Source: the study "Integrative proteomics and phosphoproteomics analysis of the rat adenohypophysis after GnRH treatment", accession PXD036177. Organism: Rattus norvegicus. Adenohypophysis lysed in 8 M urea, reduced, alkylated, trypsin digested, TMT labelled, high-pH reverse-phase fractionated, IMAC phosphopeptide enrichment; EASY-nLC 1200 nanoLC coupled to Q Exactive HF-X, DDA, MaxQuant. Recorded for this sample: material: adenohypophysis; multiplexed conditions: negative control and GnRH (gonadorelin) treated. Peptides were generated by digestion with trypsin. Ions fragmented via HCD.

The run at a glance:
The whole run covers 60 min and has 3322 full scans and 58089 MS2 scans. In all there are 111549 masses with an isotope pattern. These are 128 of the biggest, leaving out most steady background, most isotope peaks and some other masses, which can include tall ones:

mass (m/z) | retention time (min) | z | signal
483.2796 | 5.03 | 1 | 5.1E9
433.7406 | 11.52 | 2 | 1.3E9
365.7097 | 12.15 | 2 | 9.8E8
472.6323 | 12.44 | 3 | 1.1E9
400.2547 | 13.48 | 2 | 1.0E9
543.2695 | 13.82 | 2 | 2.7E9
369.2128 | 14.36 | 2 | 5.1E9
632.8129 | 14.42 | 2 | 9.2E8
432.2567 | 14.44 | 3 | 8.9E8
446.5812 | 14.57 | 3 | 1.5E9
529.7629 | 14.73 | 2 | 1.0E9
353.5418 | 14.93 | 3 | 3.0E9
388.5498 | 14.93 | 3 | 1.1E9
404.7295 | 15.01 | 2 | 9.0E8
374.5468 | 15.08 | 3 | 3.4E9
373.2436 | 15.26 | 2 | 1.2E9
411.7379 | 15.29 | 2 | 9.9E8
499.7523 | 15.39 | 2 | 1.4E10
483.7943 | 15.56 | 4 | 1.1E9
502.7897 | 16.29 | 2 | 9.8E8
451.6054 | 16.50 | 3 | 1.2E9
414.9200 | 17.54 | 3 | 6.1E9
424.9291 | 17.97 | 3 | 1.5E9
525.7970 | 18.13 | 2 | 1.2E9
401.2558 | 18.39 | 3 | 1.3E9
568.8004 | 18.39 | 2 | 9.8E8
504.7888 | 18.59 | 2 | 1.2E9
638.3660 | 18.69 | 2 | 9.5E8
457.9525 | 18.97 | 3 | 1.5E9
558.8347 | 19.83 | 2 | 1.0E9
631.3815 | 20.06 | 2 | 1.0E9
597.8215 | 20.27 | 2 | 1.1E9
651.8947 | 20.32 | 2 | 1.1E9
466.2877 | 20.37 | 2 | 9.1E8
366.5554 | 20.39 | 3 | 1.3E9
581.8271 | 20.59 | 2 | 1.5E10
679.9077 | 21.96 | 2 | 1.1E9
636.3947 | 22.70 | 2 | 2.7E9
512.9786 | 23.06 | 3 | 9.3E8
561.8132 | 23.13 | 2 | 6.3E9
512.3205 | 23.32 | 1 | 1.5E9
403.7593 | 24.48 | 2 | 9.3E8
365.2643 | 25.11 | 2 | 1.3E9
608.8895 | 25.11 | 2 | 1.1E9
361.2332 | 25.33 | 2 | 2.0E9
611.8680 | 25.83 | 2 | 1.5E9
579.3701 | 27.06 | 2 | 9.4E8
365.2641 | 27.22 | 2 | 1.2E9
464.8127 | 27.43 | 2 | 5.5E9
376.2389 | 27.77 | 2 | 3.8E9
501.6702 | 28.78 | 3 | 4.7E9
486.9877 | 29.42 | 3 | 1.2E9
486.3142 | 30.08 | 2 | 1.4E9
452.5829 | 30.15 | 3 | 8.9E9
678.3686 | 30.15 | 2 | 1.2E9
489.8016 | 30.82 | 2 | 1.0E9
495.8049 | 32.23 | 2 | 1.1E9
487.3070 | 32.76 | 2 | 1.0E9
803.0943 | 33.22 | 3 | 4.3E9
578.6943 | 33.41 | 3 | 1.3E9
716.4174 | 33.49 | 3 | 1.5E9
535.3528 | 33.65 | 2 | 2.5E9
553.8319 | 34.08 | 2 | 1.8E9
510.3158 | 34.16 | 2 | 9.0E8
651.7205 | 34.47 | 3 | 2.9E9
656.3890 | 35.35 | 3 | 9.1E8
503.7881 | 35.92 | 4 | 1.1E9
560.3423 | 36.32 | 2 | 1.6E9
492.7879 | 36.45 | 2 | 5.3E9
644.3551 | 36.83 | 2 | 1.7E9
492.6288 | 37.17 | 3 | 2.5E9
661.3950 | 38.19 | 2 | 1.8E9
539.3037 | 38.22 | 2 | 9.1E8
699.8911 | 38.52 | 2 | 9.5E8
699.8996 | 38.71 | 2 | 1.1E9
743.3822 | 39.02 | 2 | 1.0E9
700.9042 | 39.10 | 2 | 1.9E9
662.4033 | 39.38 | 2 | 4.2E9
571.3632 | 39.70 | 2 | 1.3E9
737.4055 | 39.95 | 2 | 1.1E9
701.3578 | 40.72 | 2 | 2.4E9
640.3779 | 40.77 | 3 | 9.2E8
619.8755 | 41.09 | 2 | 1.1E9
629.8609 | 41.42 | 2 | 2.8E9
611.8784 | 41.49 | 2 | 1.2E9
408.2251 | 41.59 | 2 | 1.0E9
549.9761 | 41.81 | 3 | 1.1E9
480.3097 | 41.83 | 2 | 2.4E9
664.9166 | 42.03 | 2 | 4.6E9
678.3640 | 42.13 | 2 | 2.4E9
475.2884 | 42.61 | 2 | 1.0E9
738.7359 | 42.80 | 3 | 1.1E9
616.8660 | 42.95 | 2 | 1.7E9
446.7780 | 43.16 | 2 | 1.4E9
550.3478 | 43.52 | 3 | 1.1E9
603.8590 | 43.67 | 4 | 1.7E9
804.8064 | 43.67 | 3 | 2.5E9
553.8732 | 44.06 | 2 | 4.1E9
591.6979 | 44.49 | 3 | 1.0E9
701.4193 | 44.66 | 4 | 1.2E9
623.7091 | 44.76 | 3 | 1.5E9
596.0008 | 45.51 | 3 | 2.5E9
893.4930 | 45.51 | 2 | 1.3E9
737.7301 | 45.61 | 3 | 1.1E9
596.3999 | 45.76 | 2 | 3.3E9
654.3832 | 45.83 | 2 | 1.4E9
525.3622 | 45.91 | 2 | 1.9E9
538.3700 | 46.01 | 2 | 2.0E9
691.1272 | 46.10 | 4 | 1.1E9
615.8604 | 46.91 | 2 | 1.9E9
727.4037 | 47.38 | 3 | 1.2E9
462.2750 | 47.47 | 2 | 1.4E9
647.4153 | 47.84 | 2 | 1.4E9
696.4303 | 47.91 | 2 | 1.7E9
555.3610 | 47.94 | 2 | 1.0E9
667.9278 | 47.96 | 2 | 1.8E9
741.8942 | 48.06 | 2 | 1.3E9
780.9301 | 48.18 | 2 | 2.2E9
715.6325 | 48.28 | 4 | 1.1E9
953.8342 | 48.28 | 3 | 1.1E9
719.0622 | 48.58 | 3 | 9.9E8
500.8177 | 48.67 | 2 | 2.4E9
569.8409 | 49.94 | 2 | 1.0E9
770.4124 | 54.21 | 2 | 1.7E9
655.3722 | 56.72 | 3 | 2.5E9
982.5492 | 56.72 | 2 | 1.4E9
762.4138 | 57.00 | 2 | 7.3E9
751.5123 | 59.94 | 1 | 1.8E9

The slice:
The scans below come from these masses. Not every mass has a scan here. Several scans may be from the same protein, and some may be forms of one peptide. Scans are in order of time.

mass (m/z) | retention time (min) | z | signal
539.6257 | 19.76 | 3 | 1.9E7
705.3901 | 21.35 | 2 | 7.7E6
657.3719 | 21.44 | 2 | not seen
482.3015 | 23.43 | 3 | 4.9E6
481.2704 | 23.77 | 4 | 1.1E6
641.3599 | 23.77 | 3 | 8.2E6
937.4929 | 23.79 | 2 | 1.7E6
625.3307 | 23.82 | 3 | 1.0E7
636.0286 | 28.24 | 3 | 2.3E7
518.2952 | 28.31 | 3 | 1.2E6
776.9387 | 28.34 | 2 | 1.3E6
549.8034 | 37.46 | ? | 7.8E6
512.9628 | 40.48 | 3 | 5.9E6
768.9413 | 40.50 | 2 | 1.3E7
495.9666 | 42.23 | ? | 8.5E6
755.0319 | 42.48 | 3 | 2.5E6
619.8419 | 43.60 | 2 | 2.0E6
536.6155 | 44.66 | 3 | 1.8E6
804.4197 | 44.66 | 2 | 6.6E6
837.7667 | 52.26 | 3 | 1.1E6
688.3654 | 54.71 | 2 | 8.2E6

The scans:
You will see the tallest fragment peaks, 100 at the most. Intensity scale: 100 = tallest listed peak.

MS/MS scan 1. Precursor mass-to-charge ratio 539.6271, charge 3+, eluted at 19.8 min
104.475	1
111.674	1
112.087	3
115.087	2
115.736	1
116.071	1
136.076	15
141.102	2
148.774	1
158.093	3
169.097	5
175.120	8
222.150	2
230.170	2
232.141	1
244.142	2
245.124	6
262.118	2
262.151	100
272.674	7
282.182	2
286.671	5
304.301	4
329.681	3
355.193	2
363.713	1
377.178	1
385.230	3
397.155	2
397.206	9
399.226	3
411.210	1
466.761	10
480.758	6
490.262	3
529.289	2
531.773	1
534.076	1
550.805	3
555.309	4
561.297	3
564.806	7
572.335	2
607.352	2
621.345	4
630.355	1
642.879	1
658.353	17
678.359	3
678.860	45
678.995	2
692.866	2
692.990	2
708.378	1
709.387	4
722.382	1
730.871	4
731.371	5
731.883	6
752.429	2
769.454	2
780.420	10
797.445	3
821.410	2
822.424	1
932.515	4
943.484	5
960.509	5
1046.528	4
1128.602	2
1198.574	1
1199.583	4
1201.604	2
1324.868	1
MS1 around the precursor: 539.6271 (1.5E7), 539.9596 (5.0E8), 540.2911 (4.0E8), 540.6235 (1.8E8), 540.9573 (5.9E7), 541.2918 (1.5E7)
Leading candidate: none found
Some peaks fit a peptide that may have been co-isolated: (tmt)-GREPGAYPALDSR [z=3] - 175.120 [y1]; 262.151 [y2]; 377.178 [y3]; 490.262 [y4]; 561.297 [y5]; 572.335 [b3]; 658.353 [y6]; 797.445 [b6]; 821.410 [y7]; 960.509 [b7]; 1046.528 [y10]; 1128.602 [b9]

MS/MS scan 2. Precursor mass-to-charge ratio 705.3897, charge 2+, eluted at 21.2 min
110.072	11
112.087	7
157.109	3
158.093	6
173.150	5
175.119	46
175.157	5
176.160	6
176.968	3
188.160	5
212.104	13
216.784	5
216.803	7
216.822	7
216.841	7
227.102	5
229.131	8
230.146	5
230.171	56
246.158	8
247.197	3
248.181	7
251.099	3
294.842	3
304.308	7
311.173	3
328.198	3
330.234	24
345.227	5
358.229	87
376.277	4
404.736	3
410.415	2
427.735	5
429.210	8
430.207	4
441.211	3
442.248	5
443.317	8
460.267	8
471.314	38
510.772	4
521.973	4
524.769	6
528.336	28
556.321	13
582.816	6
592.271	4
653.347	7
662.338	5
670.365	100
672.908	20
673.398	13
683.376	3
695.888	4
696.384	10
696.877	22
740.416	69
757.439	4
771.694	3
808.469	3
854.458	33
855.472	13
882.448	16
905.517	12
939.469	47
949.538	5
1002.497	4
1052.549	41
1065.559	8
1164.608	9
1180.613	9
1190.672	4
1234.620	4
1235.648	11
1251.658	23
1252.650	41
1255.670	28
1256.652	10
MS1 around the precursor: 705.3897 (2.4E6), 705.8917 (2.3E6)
Leading candidate: (tmt)-QLGPDNPNVAR [99%]
Source protein: Kinesin light chain 4 (Klc4, Q5PQM2)
Peak labels: 112.087 [immonium R-NH3]; 157.109 [y1-H2O]; 158.093 [y1-NH3]; 175.119 [y1]; 212.104 [internal NP]; 229.131 [y2-NH3]; 230.171 [cleaved tag]; 246.158 [y2]; 311.173 [internal PNV]; 328.198 [y3-NH3]; 330.234 [a1]; 345.227 [y3]; 358.229 [b1]; 443.317 [a2]; 471.314 [b2]; 528.336 [b3]; 556.321 [y5]; 670.365 [y6]; 696.384 [precursor-H2O²⁺]; 696.877 [precursor-NH3²⁺]; 740.416 [b5]; 854.458 [b6]; 882.448 [y8]; 939.469 [y9]; 1052.549 [y10]; 1065.559 [b8]; 1235.648 [b10]

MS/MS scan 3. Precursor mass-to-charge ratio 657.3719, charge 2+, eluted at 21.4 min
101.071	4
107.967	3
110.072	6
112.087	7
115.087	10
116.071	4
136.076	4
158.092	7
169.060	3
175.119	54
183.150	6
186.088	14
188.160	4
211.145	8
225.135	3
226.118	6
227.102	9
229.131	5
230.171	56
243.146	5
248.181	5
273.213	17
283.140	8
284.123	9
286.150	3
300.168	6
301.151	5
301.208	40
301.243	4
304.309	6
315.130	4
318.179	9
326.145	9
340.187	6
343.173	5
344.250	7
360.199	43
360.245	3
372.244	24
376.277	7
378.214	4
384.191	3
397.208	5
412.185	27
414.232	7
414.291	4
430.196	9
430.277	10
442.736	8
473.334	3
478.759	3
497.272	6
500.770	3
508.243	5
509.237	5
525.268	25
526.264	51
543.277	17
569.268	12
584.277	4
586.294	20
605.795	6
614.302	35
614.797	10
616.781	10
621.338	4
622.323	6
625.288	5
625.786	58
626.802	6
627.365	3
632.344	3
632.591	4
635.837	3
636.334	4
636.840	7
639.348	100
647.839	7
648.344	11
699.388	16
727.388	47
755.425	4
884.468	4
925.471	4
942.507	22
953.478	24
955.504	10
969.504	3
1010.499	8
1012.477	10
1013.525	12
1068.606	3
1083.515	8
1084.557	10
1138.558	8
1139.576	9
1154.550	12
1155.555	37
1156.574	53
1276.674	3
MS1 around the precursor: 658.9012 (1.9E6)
Leading candidate: (tmt)-AAPSAQEALAR [99%]
Source protein: Charged multivesicular body protein 4c (Chmp4c, Q569C1)
Peak labels: 101.071 [immonium Q]; 112.087 [immonium R-NH3]; 158.092 [y1-NH3]; 175.119 [y1]; 229.131 [y2-NH3]; 230.171 [cleaved tag]; 273.213 [a1]; 301.208 [b1]; 344.250 [a2]; 372.244 [b2]; 430.277 [y4]; 627.365 [b5]; 755.425 [b6]; 884.468 [b7]; 925.471 [y9-NH3]; 942.507 [y9]; 955.504 [b8]; 1013.525 [y10]

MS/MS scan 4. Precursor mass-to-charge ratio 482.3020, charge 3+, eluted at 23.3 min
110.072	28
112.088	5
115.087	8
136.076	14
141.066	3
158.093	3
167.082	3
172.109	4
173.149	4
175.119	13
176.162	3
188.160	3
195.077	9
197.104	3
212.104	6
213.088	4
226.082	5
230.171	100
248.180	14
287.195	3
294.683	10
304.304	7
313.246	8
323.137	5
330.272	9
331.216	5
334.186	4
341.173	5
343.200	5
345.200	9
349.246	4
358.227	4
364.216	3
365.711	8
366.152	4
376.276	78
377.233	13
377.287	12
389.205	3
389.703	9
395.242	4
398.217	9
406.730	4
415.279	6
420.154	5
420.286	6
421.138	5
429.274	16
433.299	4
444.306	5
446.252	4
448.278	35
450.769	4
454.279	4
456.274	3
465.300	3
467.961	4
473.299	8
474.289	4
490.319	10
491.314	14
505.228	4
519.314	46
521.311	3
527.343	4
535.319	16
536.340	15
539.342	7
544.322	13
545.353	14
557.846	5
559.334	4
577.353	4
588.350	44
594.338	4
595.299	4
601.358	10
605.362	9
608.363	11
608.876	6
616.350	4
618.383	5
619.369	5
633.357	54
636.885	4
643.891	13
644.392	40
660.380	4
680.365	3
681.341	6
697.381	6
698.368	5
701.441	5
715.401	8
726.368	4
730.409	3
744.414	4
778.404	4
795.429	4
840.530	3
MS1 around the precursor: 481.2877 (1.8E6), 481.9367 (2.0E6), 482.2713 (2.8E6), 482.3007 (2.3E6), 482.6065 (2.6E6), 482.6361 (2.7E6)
Leading candidate: (tmt)-TITVGRPDK(tmt) [95%]
Source protein: Splicing factor, arginine/serine-rich 19 (Scaf1, Q63624)
Peak labels: 112.088 [immonium R-NH3]; 230.171 [cleaved tag]; 294.683 [y3²⁺]; 331.216 [b1]; 364.216 [y4-NH3²⁺]; 376.276 [y1]; 429.274 [b6²⁺]; 444.306 [b2]; 450.769 [y6²⁺]; 473.299 [y2-H2O]; 527.343 [b3-H2O]; 535.319 [b8²⁺]; 545.353 [b3]; 557.846 [y8²⁺]; 588.350 [y3]; 701.441 [b5]; 840.530 [b6-NH3]

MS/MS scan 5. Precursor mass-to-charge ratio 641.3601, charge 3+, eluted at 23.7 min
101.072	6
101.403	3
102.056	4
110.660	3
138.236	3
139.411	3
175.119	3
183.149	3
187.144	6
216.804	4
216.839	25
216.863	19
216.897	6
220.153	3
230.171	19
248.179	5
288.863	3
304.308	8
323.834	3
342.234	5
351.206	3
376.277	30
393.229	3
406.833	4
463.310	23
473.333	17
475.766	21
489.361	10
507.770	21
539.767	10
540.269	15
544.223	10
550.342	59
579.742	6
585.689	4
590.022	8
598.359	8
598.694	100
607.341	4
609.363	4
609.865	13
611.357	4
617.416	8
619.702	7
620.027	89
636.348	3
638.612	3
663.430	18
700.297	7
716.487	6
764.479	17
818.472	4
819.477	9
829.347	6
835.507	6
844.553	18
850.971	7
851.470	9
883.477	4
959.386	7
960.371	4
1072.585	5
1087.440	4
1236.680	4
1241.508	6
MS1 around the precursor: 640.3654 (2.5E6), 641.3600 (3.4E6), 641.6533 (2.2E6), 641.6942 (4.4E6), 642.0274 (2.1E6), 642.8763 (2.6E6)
Leading candidate: (tmt)-M(ox)M(ox)RPVSDQVQIK(tmt) [90%]
Source protein: PAT complex subunit CCDC47 (Ccdc47, Q5U2X6)
Peak labels: 101.072 [immonium Q]; 230.171 [cleaved tag]; 376.277 [y1]; 489.361 [y2]; 539.767 [b7²⁺]; 617.416 [y3]; 620.027 [precursor-CH4SO³⁺]; 716.487 [y4]; 844.553 [y5]

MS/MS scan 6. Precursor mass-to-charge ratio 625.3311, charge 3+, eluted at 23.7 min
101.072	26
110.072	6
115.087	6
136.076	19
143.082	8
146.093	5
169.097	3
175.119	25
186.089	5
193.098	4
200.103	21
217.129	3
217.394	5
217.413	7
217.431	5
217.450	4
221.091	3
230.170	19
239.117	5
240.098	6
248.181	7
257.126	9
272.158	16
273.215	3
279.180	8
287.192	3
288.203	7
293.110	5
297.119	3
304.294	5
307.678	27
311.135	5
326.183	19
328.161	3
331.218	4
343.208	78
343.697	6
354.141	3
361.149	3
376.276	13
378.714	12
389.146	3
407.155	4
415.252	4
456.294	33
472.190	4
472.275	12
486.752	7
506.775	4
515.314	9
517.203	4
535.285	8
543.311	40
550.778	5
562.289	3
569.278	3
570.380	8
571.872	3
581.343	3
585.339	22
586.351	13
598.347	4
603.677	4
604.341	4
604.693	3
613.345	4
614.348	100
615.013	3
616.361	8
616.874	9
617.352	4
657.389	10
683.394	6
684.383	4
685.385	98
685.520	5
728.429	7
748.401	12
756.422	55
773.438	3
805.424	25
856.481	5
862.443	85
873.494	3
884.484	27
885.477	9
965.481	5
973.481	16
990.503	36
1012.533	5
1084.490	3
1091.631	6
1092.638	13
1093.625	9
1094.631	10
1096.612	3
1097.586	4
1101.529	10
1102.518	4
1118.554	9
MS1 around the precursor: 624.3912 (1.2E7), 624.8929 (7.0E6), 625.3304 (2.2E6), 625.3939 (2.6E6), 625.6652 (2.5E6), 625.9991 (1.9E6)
Leading candidate: (tmt)-GQGAAAAQQGGYEIPAR [99%]
Source protein: Kinesin light chain 4 (Klc4, Q5PQM2)
Peak labels: 101.072 [immonium Q]; 115.087 [internal AA-CO]; 136.076 [immonium Y]; 143.082 [internal AA]; 169.097 [internal PA]; 175.119 [y1]; 186.089 [internal QG]; 193.098 [internal GY-CO]; 200.103 [internal AQ]; 221.091 [internal GY]; 230.170 [cleaved tag]; 257.126 [internal QQ]; 287.192 [b1]; 326.183 [y3-NH3]; 328.161 [internal AQQ]; 343.208 [y3]; 407.155 [internal GGYE]; 415.252 [b2]; 456.294 [y4]; 472.275 [b3]; 486.752 [y9-H2O²⁺]; 515.314 [a4]; 543.311 [b4]; 550.778 [y10-H2O²⁺]; 585.339 [y5]; 586.351 [a5]; 614.348 [b5]; 657.389 [a6]; 685.385 [b6]; 728.429 [a7]; 748.401 [y6]; 756.422 [b7]; 805.424 [y7]; 856.481 [a8]; 862.443 [y8]; 884.484 [b8]; 973.481 [y9-NH3]; 990.503 [y9]; 1012.533 [b9]; 1101.529 [y10-NH3]; 1118.554 [y10]

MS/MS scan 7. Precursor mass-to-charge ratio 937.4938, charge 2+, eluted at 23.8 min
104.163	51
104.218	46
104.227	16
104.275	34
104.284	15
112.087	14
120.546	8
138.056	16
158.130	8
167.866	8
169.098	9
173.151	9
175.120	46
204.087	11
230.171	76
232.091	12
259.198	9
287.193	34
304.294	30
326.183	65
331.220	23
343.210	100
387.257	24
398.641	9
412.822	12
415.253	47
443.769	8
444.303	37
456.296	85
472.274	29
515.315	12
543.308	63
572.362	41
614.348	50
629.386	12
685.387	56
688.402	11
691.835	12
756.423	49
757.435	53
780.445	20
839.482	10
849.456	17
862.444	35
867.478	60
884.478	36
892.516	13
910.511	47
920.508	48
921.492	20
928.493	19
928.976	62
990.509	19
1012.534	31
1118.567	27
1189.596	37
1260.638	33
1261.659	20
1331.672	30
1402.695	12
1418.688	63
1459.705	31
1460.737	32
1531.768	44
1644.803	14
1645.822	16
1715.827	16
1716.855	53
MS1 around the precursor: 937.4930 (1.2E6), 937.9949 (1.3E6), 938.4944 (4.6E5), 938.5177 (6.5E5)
Same neutral mass as scan 6, at another charge and at about the same time. The peaks in common include scan 6's b8, b9, y1, y3, y4, y8, y9 and y10.
Leading candidate: (tmt)-GQGAAAAQQGGYEIPAR [99%]
Source protein: Kinesin light chain 4 (Klc4, Q5PQM2)
Peak labels: 112.087 [immonium R-NH3]; 169.098 [internal PA]; 175.120 [y1]; 230.171 [cleaved tag]; 259.198 [a1]; 287.193 [b1]; 326.183 [y3-NH3]; 343.210 [y3]; 387.257 [a2]; 415.253 [b2]; 456.296 [y4]; 472.274 [b3]; 515.315 [a4]; 543.308 [b4]; 614.348 [b5]; 685.387 [b6]; 756.423 [b7]; 862.444 [y8]; 884.478 [b8]; 928.493 [precursor-H2O²⁺]; 928.976 [precursor-NH3²⁺]; 990.509 [y9]; 1012.534 [b9]; 1118.567 [y10]; 1189.596 [y11]; 1260.638 [y12]; 1331.672 [y13]; 1402.695 [y14]; 1418.688 [b13]; 1531.768 [b14]

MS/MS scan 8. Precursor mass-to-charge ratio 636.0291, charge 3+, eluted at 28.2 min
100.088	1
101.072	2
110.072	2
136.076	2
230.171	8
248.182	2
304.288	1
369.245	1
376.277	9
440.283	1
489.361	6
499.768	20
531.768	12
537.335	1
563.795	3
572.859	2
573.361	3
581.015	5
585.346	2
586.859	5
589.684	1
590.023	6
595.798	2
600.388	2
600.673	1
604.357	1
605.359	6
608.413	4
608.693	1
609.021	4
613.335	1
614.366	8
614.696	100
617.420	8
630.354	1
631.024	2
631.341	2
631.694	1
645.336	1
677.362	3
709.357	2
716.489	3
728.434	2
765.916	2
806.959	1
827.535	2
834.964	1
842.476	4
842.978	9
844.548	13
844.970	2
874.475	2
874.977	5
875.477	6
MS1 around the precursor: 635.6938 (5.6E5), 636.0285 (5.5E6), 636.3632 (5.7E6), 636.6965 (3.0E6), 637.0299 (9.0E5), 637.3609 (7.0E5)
Relative to scan 5, this peptide measures about 15.99 Da lighter. Recurring here: scan 5's y1, y2, y3, y4 and y5. Shifted by that mass, divided by the ion's charge: scan 5's b7²⁺ to 531.768.
Leading candidate: (tmt)-M(ox)MRPVSDQVQIK(tmt) [55%]; else (tmt)-MM(ox)RPVSDQVQIK(tmt) [30%]
Source protein: PAT complex subunit CCDC47 (Ccdc47, Q5U2X6)
Peak labels (first sequence): 101.072 [immonium Q]; 230.171 [cleaved tag]; 376.277 [y1]; 489.361 [y2]; 531.768 [b7²⁺]; 595.798 [b8²⁺]; 600.388 [y3-NH3]; 614.696 [precursor-CH4SO³⁺]; 617.420 [y3]; 630.354 [precursor-NH3³⁺]; 645.336 [b9²⁺]; 709.357 [b10²⁺]; 716.489 [y4]; 844.548 [y5]

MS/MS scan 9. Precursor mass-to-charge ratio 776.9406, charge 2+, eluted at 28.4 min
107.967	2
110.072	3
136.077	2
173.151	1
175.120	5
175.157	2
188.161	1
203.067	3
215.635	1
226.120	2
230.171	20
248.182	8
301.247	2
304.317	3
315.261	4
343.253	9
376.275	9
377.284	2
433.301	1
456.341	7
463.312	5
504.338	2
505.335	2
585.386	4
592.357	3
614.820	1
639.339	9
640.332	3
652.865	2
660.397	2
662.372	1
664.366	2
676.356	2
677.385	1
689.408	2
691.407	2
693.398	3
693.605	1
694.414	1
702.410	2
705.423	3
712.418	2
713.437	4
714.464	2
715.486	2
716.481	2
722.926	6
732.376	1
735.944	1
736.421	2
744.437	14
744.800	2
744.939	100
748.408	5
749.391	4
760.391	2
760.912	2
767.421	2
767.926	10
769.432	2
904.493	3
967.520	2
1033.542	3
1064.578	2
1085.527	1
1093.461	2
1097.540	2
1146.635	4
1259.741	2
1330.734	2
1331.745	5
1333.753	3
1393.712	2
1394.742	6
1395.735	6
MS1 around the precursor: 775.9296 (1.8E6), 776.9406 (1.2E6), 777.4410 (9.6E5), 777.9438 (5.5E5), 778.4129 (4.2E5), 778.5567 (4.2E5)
Leading candidate: (tmt)-LIEQM(ox)TESK(tmt) [99%]
Source protein: RAD50-interacting protein 1 (Rint1, A0A8I5ZVY6)
Peak labels: 230.171 [cleaved tag]; 315.261 [a1]; 343.253 [b1]; 376.275 [y1]; 456.341 [b2]; 463.312 [y2]; 585.386 [b3]; 592.357 [y3]; 693.398 [y4]; 713.437 [b4]; 744.939 [precursor-CH4SO²⁺]; 767.926 [precursor-H2O²⁺]; 904.493 [y6-CH4SO]; 1033.542 [y7-CH4SO]; 1097.540 [y7]

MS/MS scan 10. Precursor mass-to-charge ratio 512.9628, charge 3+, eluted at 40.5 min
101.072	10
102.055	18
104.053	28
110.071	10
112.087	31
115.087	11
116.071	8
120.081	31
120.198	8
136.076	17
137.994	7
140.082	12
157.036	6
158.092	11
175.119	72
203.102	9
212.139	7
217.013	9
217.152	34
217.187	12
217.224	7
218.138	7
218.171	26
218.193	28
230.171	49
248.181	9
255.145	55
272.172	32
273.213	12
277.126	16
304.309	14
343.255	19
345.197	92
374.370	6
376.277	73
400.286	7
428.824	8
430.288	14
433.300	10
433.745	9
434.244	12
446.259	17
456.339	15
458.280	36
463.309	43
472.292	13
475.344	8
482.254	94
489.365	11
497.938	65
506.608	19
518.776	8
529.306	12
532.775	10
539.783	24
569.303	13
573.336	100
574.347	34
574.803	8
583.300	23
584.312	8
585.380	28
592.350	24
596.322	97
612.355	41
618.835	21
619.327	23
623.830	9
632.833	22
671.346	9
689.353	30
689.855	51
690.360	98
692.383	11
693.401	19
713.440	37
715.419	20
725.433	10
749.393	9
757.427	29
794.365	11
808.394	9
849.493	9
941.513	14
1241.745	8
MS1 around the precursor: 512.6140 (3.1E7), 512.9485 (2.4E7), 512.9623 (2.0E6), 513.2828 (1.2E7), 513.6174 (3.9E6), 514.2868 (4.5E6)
Relative to scan 9, the neutral mass is about 16.00 Da lighter. Shared peaks include that scan's b1, b2, b3, b4, y1, y2, y3 and y4.
Leading candidate: (tmt)-LIEQMTESK(tmt) [99%]
Source protein: RAD50-interacting protein 1 (Rint1, A0A8I5ZVY6)
Peak labels: 101.072 [immonium Q]; 102.055 [immonium E]; 104.053 [immonium M]; 230.171 [cleaved tag]; 343.255 [b1]; 376.277 [y1]; 456.339 [b2]; 463.309 [y2]; 585.380 [b3]; 592.350 [y3]; 693.401 [y4]; 713.440 [b4]

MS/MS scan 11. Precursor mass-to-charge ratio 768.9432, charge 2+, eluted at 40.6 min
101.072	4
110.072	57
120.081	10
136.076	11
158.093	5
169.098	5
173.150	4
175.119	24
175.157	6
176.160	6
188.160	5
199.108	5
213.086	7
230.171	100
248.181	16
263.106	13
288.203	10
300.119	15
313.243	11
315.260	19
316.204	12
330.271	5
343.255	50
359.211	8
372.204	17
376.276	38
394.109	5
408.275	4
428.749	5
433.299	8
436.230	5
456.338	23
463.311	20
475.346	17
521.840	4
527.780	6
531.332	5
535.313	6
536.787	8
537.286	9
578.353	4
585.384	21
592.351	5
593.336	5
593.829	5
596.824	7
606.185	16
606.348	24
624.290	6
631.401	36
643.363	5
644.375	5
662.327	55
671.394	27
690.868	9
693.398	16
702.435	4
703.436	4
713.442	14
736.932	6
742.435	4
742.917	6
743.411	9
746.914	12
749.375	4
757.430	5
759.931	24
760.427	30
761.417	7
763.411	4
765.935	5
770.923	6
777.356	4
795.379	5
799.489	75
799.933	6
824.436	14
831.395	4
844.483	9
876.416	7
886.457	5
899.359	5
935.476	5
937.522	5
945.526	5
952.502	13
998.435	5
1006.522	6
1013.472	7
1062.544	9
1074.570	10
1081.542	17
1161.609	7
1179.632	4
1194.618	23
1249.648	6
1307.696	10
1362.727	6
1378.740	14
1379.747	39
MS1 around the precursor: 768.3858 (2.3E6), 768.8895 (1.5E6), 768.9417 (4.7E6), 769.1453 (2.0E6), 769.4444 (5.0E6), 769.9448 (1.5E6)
The same neutral mass as scan 10, at another charge and at about the same time. Shared peaks include scan 10's b1, b2, b3, b4, y1, y2, y3 and y4.
Leading candidate: (tmt)-LIEQMTESK(tmt) [99%]
Source protein: RAD50-interacting protein 1 (Rint1, A0A8I5ZVY6)
Peak labels: 101.072 [immonium Q]; 230.171 [cleaved tag]; 315.260 [a1]; 343.255 [b1]; 376.276 [y1]; 456.338 [b2]; 463.311 [y2]; 585.384 [b3]; 592.351 [y3]; 693.398 [y4]; 713.442 [b4]; 759.931 [precursor-H2O²⁺]; 760.427 [precursor-NH3²⁺]; 824.436 [y5]; 844.483 [b5]; 935.476 [y6-NH3]; 945.526 [b6]; 952.502 [y6]; 1074.570 [b7]; 1081.542 [y7]; 1161.609 [b8]; 1194.618 [y8]

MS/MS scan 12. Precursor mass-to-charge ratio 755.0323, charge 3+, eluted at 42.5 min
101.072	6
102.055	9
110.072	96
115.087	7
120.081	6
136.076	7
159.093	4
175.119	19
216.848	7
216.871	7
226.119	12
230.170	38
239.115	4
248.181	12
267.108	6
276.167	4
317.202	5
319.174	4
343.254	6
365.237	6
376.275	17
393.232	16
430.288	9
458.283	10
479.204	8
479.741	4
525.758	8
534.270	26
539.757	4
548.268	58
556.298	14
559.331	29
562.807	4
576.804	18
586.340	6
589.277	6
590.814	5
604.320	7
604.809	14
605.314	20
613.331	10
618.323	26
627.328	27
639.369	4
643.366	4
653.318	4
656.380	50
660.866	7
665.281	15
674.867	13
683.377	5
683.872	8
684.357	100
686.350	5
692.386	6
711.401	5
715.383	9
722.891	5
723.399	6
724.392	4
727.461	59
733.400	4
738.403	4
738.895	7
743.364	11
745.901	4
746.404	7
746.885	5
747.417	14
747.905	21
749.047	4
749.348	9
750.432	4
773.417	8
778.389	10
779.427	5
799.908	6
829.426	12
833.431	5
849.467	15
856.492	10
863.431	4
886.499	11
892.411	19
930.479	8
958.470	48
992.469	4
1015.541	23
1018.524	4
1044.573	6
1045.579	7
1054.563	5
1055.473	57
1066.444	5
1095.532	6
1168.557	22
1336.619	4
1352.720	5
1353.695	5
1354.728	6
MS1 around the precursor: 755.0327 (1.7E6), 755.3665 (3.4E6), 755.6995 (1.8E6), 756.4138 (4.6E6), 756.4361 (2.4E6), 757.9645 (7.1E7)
Leading candidate: (tmt)-LN(deam)QENEHIYNLWC(cam)SGR [98%]
Source protein: PAT complex subunit CCDC47 (Ccdc47, Q5U2X6)
Peak labels: 101.072 [immonium Q]; 102.055 [immonium E]; 110.072 [immonium H]; 136.076 [immonium Y]; 159.093 [immonium W]; 175.119 [y1]; 230.170 [cleaved tag]; 319.174 [y3]; 343.254 [b1]; 430.288 [a2]; 458.283 [b2]; 479.204 [y4]; 539.757 [b7-NH3²⁺]; 548.268 [b7²⁺]; 586.340 [b3]; 604.809 [b8²⁺]; 605.314 [b8²⁺+i]; 653.318 [y10²⁺]; 665.281 [y5]; 686.350 [b9²⁺]; 715.383 [b4]; 743.364 [b10²⁺]; 749.348 [precursor-NH3³⁺]; 799.908 [b11²⁺]; 829.426 [b5]; 892.411 [y7]; 930.479 [a6]; 958.470 [b6]; 1055.473 [y8]; 1095.532 [b7]; 1168.557 [y9]

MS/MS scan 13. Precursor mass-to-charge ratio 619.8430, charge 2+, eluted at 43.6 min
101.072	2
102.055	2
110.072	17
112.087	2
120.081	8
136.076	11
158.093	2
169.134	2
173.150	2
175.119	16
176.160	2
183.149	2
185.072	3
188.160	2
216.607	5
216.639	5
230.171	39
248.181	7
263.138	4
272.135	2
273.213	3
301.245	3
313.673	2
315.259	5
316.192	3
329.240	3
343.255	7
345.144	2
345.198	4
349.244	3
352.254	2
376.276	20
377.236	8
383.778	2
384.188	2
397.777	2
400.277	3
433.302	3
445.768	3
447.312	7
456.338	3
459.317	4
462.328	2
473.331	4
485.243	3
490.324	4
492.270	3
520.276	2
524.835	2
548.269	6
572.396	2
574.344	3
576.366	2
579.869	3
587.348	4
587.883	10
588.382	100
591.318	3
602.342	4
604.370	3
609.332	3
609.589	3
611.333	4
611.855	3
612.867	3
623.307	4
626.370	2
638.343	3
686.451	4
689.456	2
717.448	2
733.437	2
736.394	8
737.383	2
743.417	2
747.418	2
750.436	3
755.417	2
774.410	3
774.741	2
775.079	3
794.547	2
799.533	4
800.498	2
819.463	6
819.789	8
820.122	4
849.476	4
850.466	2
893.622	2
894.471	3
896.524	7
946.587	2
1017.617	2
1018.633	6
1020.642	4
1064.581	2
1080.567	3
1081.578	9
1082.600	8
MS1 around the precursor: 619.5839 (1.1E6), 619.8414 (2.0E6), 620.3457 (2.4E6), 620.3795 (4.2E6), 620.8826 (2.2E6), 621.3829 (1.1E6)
Leading candidate: (tmt)-DFMLITNR [90%]
Source protein: Protein farnesyltransferase subunit beta (Fntb, A6HCB6)
Peak labels: 112.087 [immonium R-NH3]; 120.081 [immonium F]; 158.093 [y1-NH3]; 175.119 [y1]; 230.171 [cleaved tag]; 272.135 [y2-NH3]; 345.198 [b1]; 492.270 [b2]; 611.333 [precursor-NH3²⁺]; 623.307 [b3]; 736.394 [b4]; 747.418 [y6]; 849.476 [b5]; 1064.581 [b7]

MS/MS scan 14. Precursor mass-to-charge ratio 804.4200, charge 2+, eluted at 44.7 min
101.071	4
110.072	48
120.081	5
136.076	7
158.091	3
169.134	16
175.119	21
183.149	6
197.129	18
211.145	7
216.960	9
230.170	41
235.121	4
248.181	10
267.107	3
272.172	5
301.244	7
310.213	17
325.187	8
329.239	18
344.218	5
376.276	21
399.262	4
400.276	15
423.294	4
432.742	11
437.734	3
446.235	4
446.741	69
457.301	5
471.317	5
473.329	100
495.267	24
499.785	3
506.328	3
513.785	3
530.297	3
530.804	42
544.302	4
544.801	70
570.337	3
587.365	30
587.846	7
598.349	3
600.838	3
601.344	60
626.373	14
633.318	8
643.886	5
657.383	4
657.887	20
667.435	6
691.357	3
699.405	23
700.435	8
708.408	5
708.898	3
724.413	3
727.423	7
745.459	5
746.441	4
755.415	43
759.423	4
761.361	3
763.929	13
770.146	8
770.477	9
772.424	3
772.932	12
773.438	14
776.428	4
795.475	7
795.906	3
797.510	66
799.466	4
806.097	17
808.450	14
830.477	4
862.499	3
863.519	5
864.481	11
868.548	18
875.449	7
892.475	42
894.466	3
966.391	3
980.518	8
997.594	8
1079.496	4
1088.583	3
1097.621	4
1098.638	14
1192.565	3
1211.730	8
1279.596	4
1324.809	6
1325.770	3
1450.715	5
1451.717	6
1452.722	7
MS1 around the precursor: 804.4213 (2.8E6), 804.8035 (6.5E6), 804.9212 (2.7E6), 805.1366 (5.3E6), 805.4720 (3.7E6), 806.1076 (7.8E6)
Leading candidate: (tmt)-VC(cam)C(cam)EGMLIQLR [90%]
Source protein: PAT complex subunit CCDC47 (Ccdc47, Q5U2X6)
Peak labels: 101.071 [immonium Q]; 158.091 [y1-NH3]; 175.119 [y1]; 230.170 [cleaved tag]; 301.244 [a1]; 329.239 [b1]; 795.906 [precursor-NH3²⁺]; 830.477 [y7]; 966.391 [b6]; 1079.496 [b7]; 1192.565 [b8]; 1279.596 [y10]
Likely interfering peptide: (tmt)-VAPEEHPVLLTEAPLNPK(tmt) [z=3] - 376.276 [y1]; 400.276 [b2]; 473.329 [y2]; 626.373 [b4]; 755.415 [b5]; 797.510 [y5]; 868.548 [y6]; 892.475 [b6]; 997.594 [y7]; 1098.638 [y8]; 1324.809 [y10]

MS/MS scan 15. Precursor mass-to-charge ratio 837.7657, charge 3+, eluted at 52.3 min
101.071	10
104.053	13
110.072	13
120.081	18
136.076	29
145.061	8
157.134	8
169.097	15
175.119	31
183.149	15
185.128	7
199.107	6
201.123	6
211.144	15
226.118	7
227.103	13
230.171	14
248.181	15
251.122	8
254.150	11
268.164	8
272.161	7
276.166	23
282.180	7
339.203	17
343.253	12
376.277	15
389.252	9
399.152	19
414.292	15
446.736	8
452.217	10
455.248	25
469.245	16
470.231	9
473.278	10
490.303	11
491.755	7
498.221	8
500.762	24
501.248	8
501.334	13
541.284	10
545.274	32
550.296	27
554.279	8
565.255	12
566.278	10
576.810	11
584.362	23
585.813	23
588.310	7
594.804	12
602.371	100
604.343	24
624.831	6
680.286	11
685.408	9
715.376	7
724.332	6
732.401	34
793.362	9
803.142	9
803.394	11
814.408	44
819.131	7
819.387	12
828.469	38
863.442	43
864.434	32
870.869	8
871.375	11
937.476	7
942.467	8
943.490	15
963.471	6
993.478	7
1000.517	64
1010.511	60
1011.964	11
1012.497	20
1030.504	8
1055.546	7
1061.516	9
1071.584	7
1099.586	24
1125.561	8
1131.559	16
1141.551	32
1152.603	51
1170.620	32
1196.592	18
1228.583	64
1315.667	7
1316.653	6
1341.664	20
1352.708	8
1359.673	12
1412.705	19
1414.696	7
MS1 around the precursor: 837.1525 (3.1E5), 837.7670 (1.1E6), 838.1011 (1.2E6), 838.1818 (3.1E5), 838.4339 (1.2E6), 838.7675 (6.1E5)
Leading candidate: (tmt)-ALSTPEN(deam)GVALSMFMQNTLTR [98%]
Source protein: Ethylmalonyl-CoA decarboxylase (Echdc1, Q6AYG5)
Peak labels: 101.071 [immonium Q]; 104.053 [immonium M]; 120.081 [immonium F]; 157.134 [internal AL-CO]; 175.119 [y1]; 185.128 [internal AL]; 199.107 [internal TP]; 201.123 [internal LS]; 227.103 [internal PE]; 230.171 [cleaved tag]; 254.150 [internal ALS-H2O]; 272.161 [internal ALS]; 276.166 [y2]; 389.252 [y3]; 399.152 [internal PEN(deam)G]; 414.292 [b2]; 473.278 [y4-NH3]; 490.303 [y4]; 498.221 [internal PEN(deam)GV]; 584.362 [b4-H2O]; 602.371 [b4]; 604.343 [y5]; 715.376 [y6-NH3]; 732.401 [y6]; 828.469 [b6]; 863.442 [y7]; 943.490 [b7]; 993.478 [y8-NH3]; 1000.517 [b8]; 1010.511 [y8]; 1071.584 [a9]; 1099.586 [b9]; 1141.551 [y9]; 1152.603 [b10-H2O]; 1170.620 [b10]; 1228.583 [y10]; 1341.664 [y11]; 1412.705 [y12]

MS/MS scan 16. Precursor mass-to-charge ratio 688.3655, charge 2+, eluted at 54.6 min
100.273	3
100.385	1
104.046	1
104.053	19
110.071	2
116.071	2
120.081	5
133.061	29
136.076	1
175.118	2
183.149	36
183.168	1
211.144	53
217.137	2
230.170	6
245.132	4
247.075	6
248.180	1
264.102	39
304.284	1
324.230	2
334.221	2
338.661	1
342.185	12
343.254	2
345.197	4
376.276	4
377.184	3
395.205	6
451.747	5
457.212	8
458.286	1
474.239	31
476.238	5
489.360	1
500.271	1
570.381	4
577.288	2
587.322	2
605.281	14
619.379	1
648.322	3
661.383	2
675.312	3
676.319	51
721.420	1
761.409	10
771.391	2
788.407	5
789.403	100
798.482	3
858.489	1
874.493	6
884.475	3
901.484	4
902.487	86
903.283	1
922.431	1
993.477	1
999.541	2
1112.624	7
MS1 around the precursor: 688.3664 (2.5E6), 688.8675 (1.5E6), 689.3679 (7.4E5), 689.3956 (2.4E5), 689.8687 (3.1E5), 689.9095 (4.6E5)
Leading candidate: (tmt)-DMEALLPLMN [99%]
Source protein: PAT complex subunit CCDC47 (Ccdc47, Q5U2X6)
Peak labels: 104.053 [immonium M]; 133.061 [y1]; 183.149 [internal LP-CO]; 211.144 [internal LP]; 217.137 [internal LM-CO]; 230.170 [cleaved tag]; 245.132 [internal LM]; 247.075 [y2-NH3]; 264.102 [y2]; 324.230 [internal LLP]; 342.185 [internal PLM]; 345.197 [b1]; 377.184 [y3]; 457.212 [y4-NH3]; 474.239 [y4]; 476.238 [b2]; 577.288 [a3]; 587.322 [y5]; 605.281 [b3]; 648.322 [a4]; 676.319 [b4]; 761.409 [a5]; 771.391 [b5-H2O]; 789.403 [b5]; 874.493 [a6]; 884.475 [b6-H2O]; 902.487 [b6]; 999.541 [b7]; 1112.624 [b8]

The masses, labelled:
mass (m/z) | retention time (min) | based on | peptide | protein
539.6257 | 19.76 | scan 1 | not assigned | -
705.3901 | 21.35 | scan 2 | (tmt)-QLGPDNPNVAR | Klc4
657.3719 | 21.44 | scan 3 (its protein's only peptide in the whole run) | (tmt)-AAPSAQEALAR | Chmp4c (rests on one peptide)
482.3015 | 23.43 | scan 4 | (tmt)-TITVGRPDK(tmt) | Scaf1
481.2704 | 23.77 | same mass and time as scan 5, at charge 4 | (tmt)-M(ox)M(ox)RPVSDQVQIK(tmt) | Ccdc47
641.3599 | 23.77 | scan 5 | (tmt)-M(ox)M(ox)RPVSDQVQIK(tmt) | Ccdc47
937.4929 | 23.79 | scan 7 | (tmt)-GQGAAAAQQGGYEIPAR | Klc4
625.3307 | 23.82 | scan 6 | (tmt)-GQGAAAAQQGGYEIPAR | Klc4
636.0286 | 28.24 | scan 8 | (tmt)-M(ox)MRPVSDQVQIK(tmt) (site uncertain) | Ccdc47
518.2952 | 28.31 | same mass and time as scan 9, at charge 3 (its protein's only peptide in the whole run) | (tmt)-LIEQM(ox)TESK(tmt) | Rint1 (rests on one peptide)
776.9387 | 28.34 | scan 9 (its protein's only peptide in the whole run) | (tmt)-LIEQM(ox)TESK(tmt) | Rint1 (rests on one peptide)
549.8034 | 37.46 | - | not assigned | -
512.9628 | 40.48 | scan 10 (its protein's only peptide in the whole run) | (tmt)-LIEQMTESK(tmt) | Rint1 (rests on one peptide)
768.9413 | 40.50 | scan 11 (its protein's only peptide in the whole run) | (tmt)-LIEQMTESK(tmt) | Rint1 (rests on one peptide)
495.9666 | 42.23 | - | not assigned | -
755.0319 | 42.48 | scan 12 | (tmt)-LN(deam)QENEHIYNLWC(cam)SGR | Ccdc47
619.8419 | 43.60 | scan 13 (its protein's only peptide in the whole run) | (tmt)-DFMLITNR | Fntb (rests on one peptide)
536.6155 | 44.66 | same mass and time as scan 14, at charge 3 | (tmt)-VC(cam)C(cam)EGMLIQLR | Ccdc47
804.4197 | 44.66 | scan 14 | (tmt)-VC(cam)C(cam)EGMLIQLR | Ccdc47
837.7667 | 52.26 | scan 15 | (tmt)-ALSTPEN(deam)GVALSMFMQNTLTR | Echdc1
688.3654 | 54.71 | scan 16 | (tmt)-DMEALLPLMN | Ccdc47

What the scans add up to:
- Scans 2, 6 and 7: 2 peptides of Kinesin light chain 4 (Klc4, Q5PQM2). These scans cover residues 194-210 and 370-380 of its 619 residues.
- Scans 5, 8, 12, 14 and 16: 4 peptides of PAT complex subunit CCDC47 (Ccdc47, Q5U2X6). These scans cover residues 197-223, 237-248 and 375-384 of its 483 residues.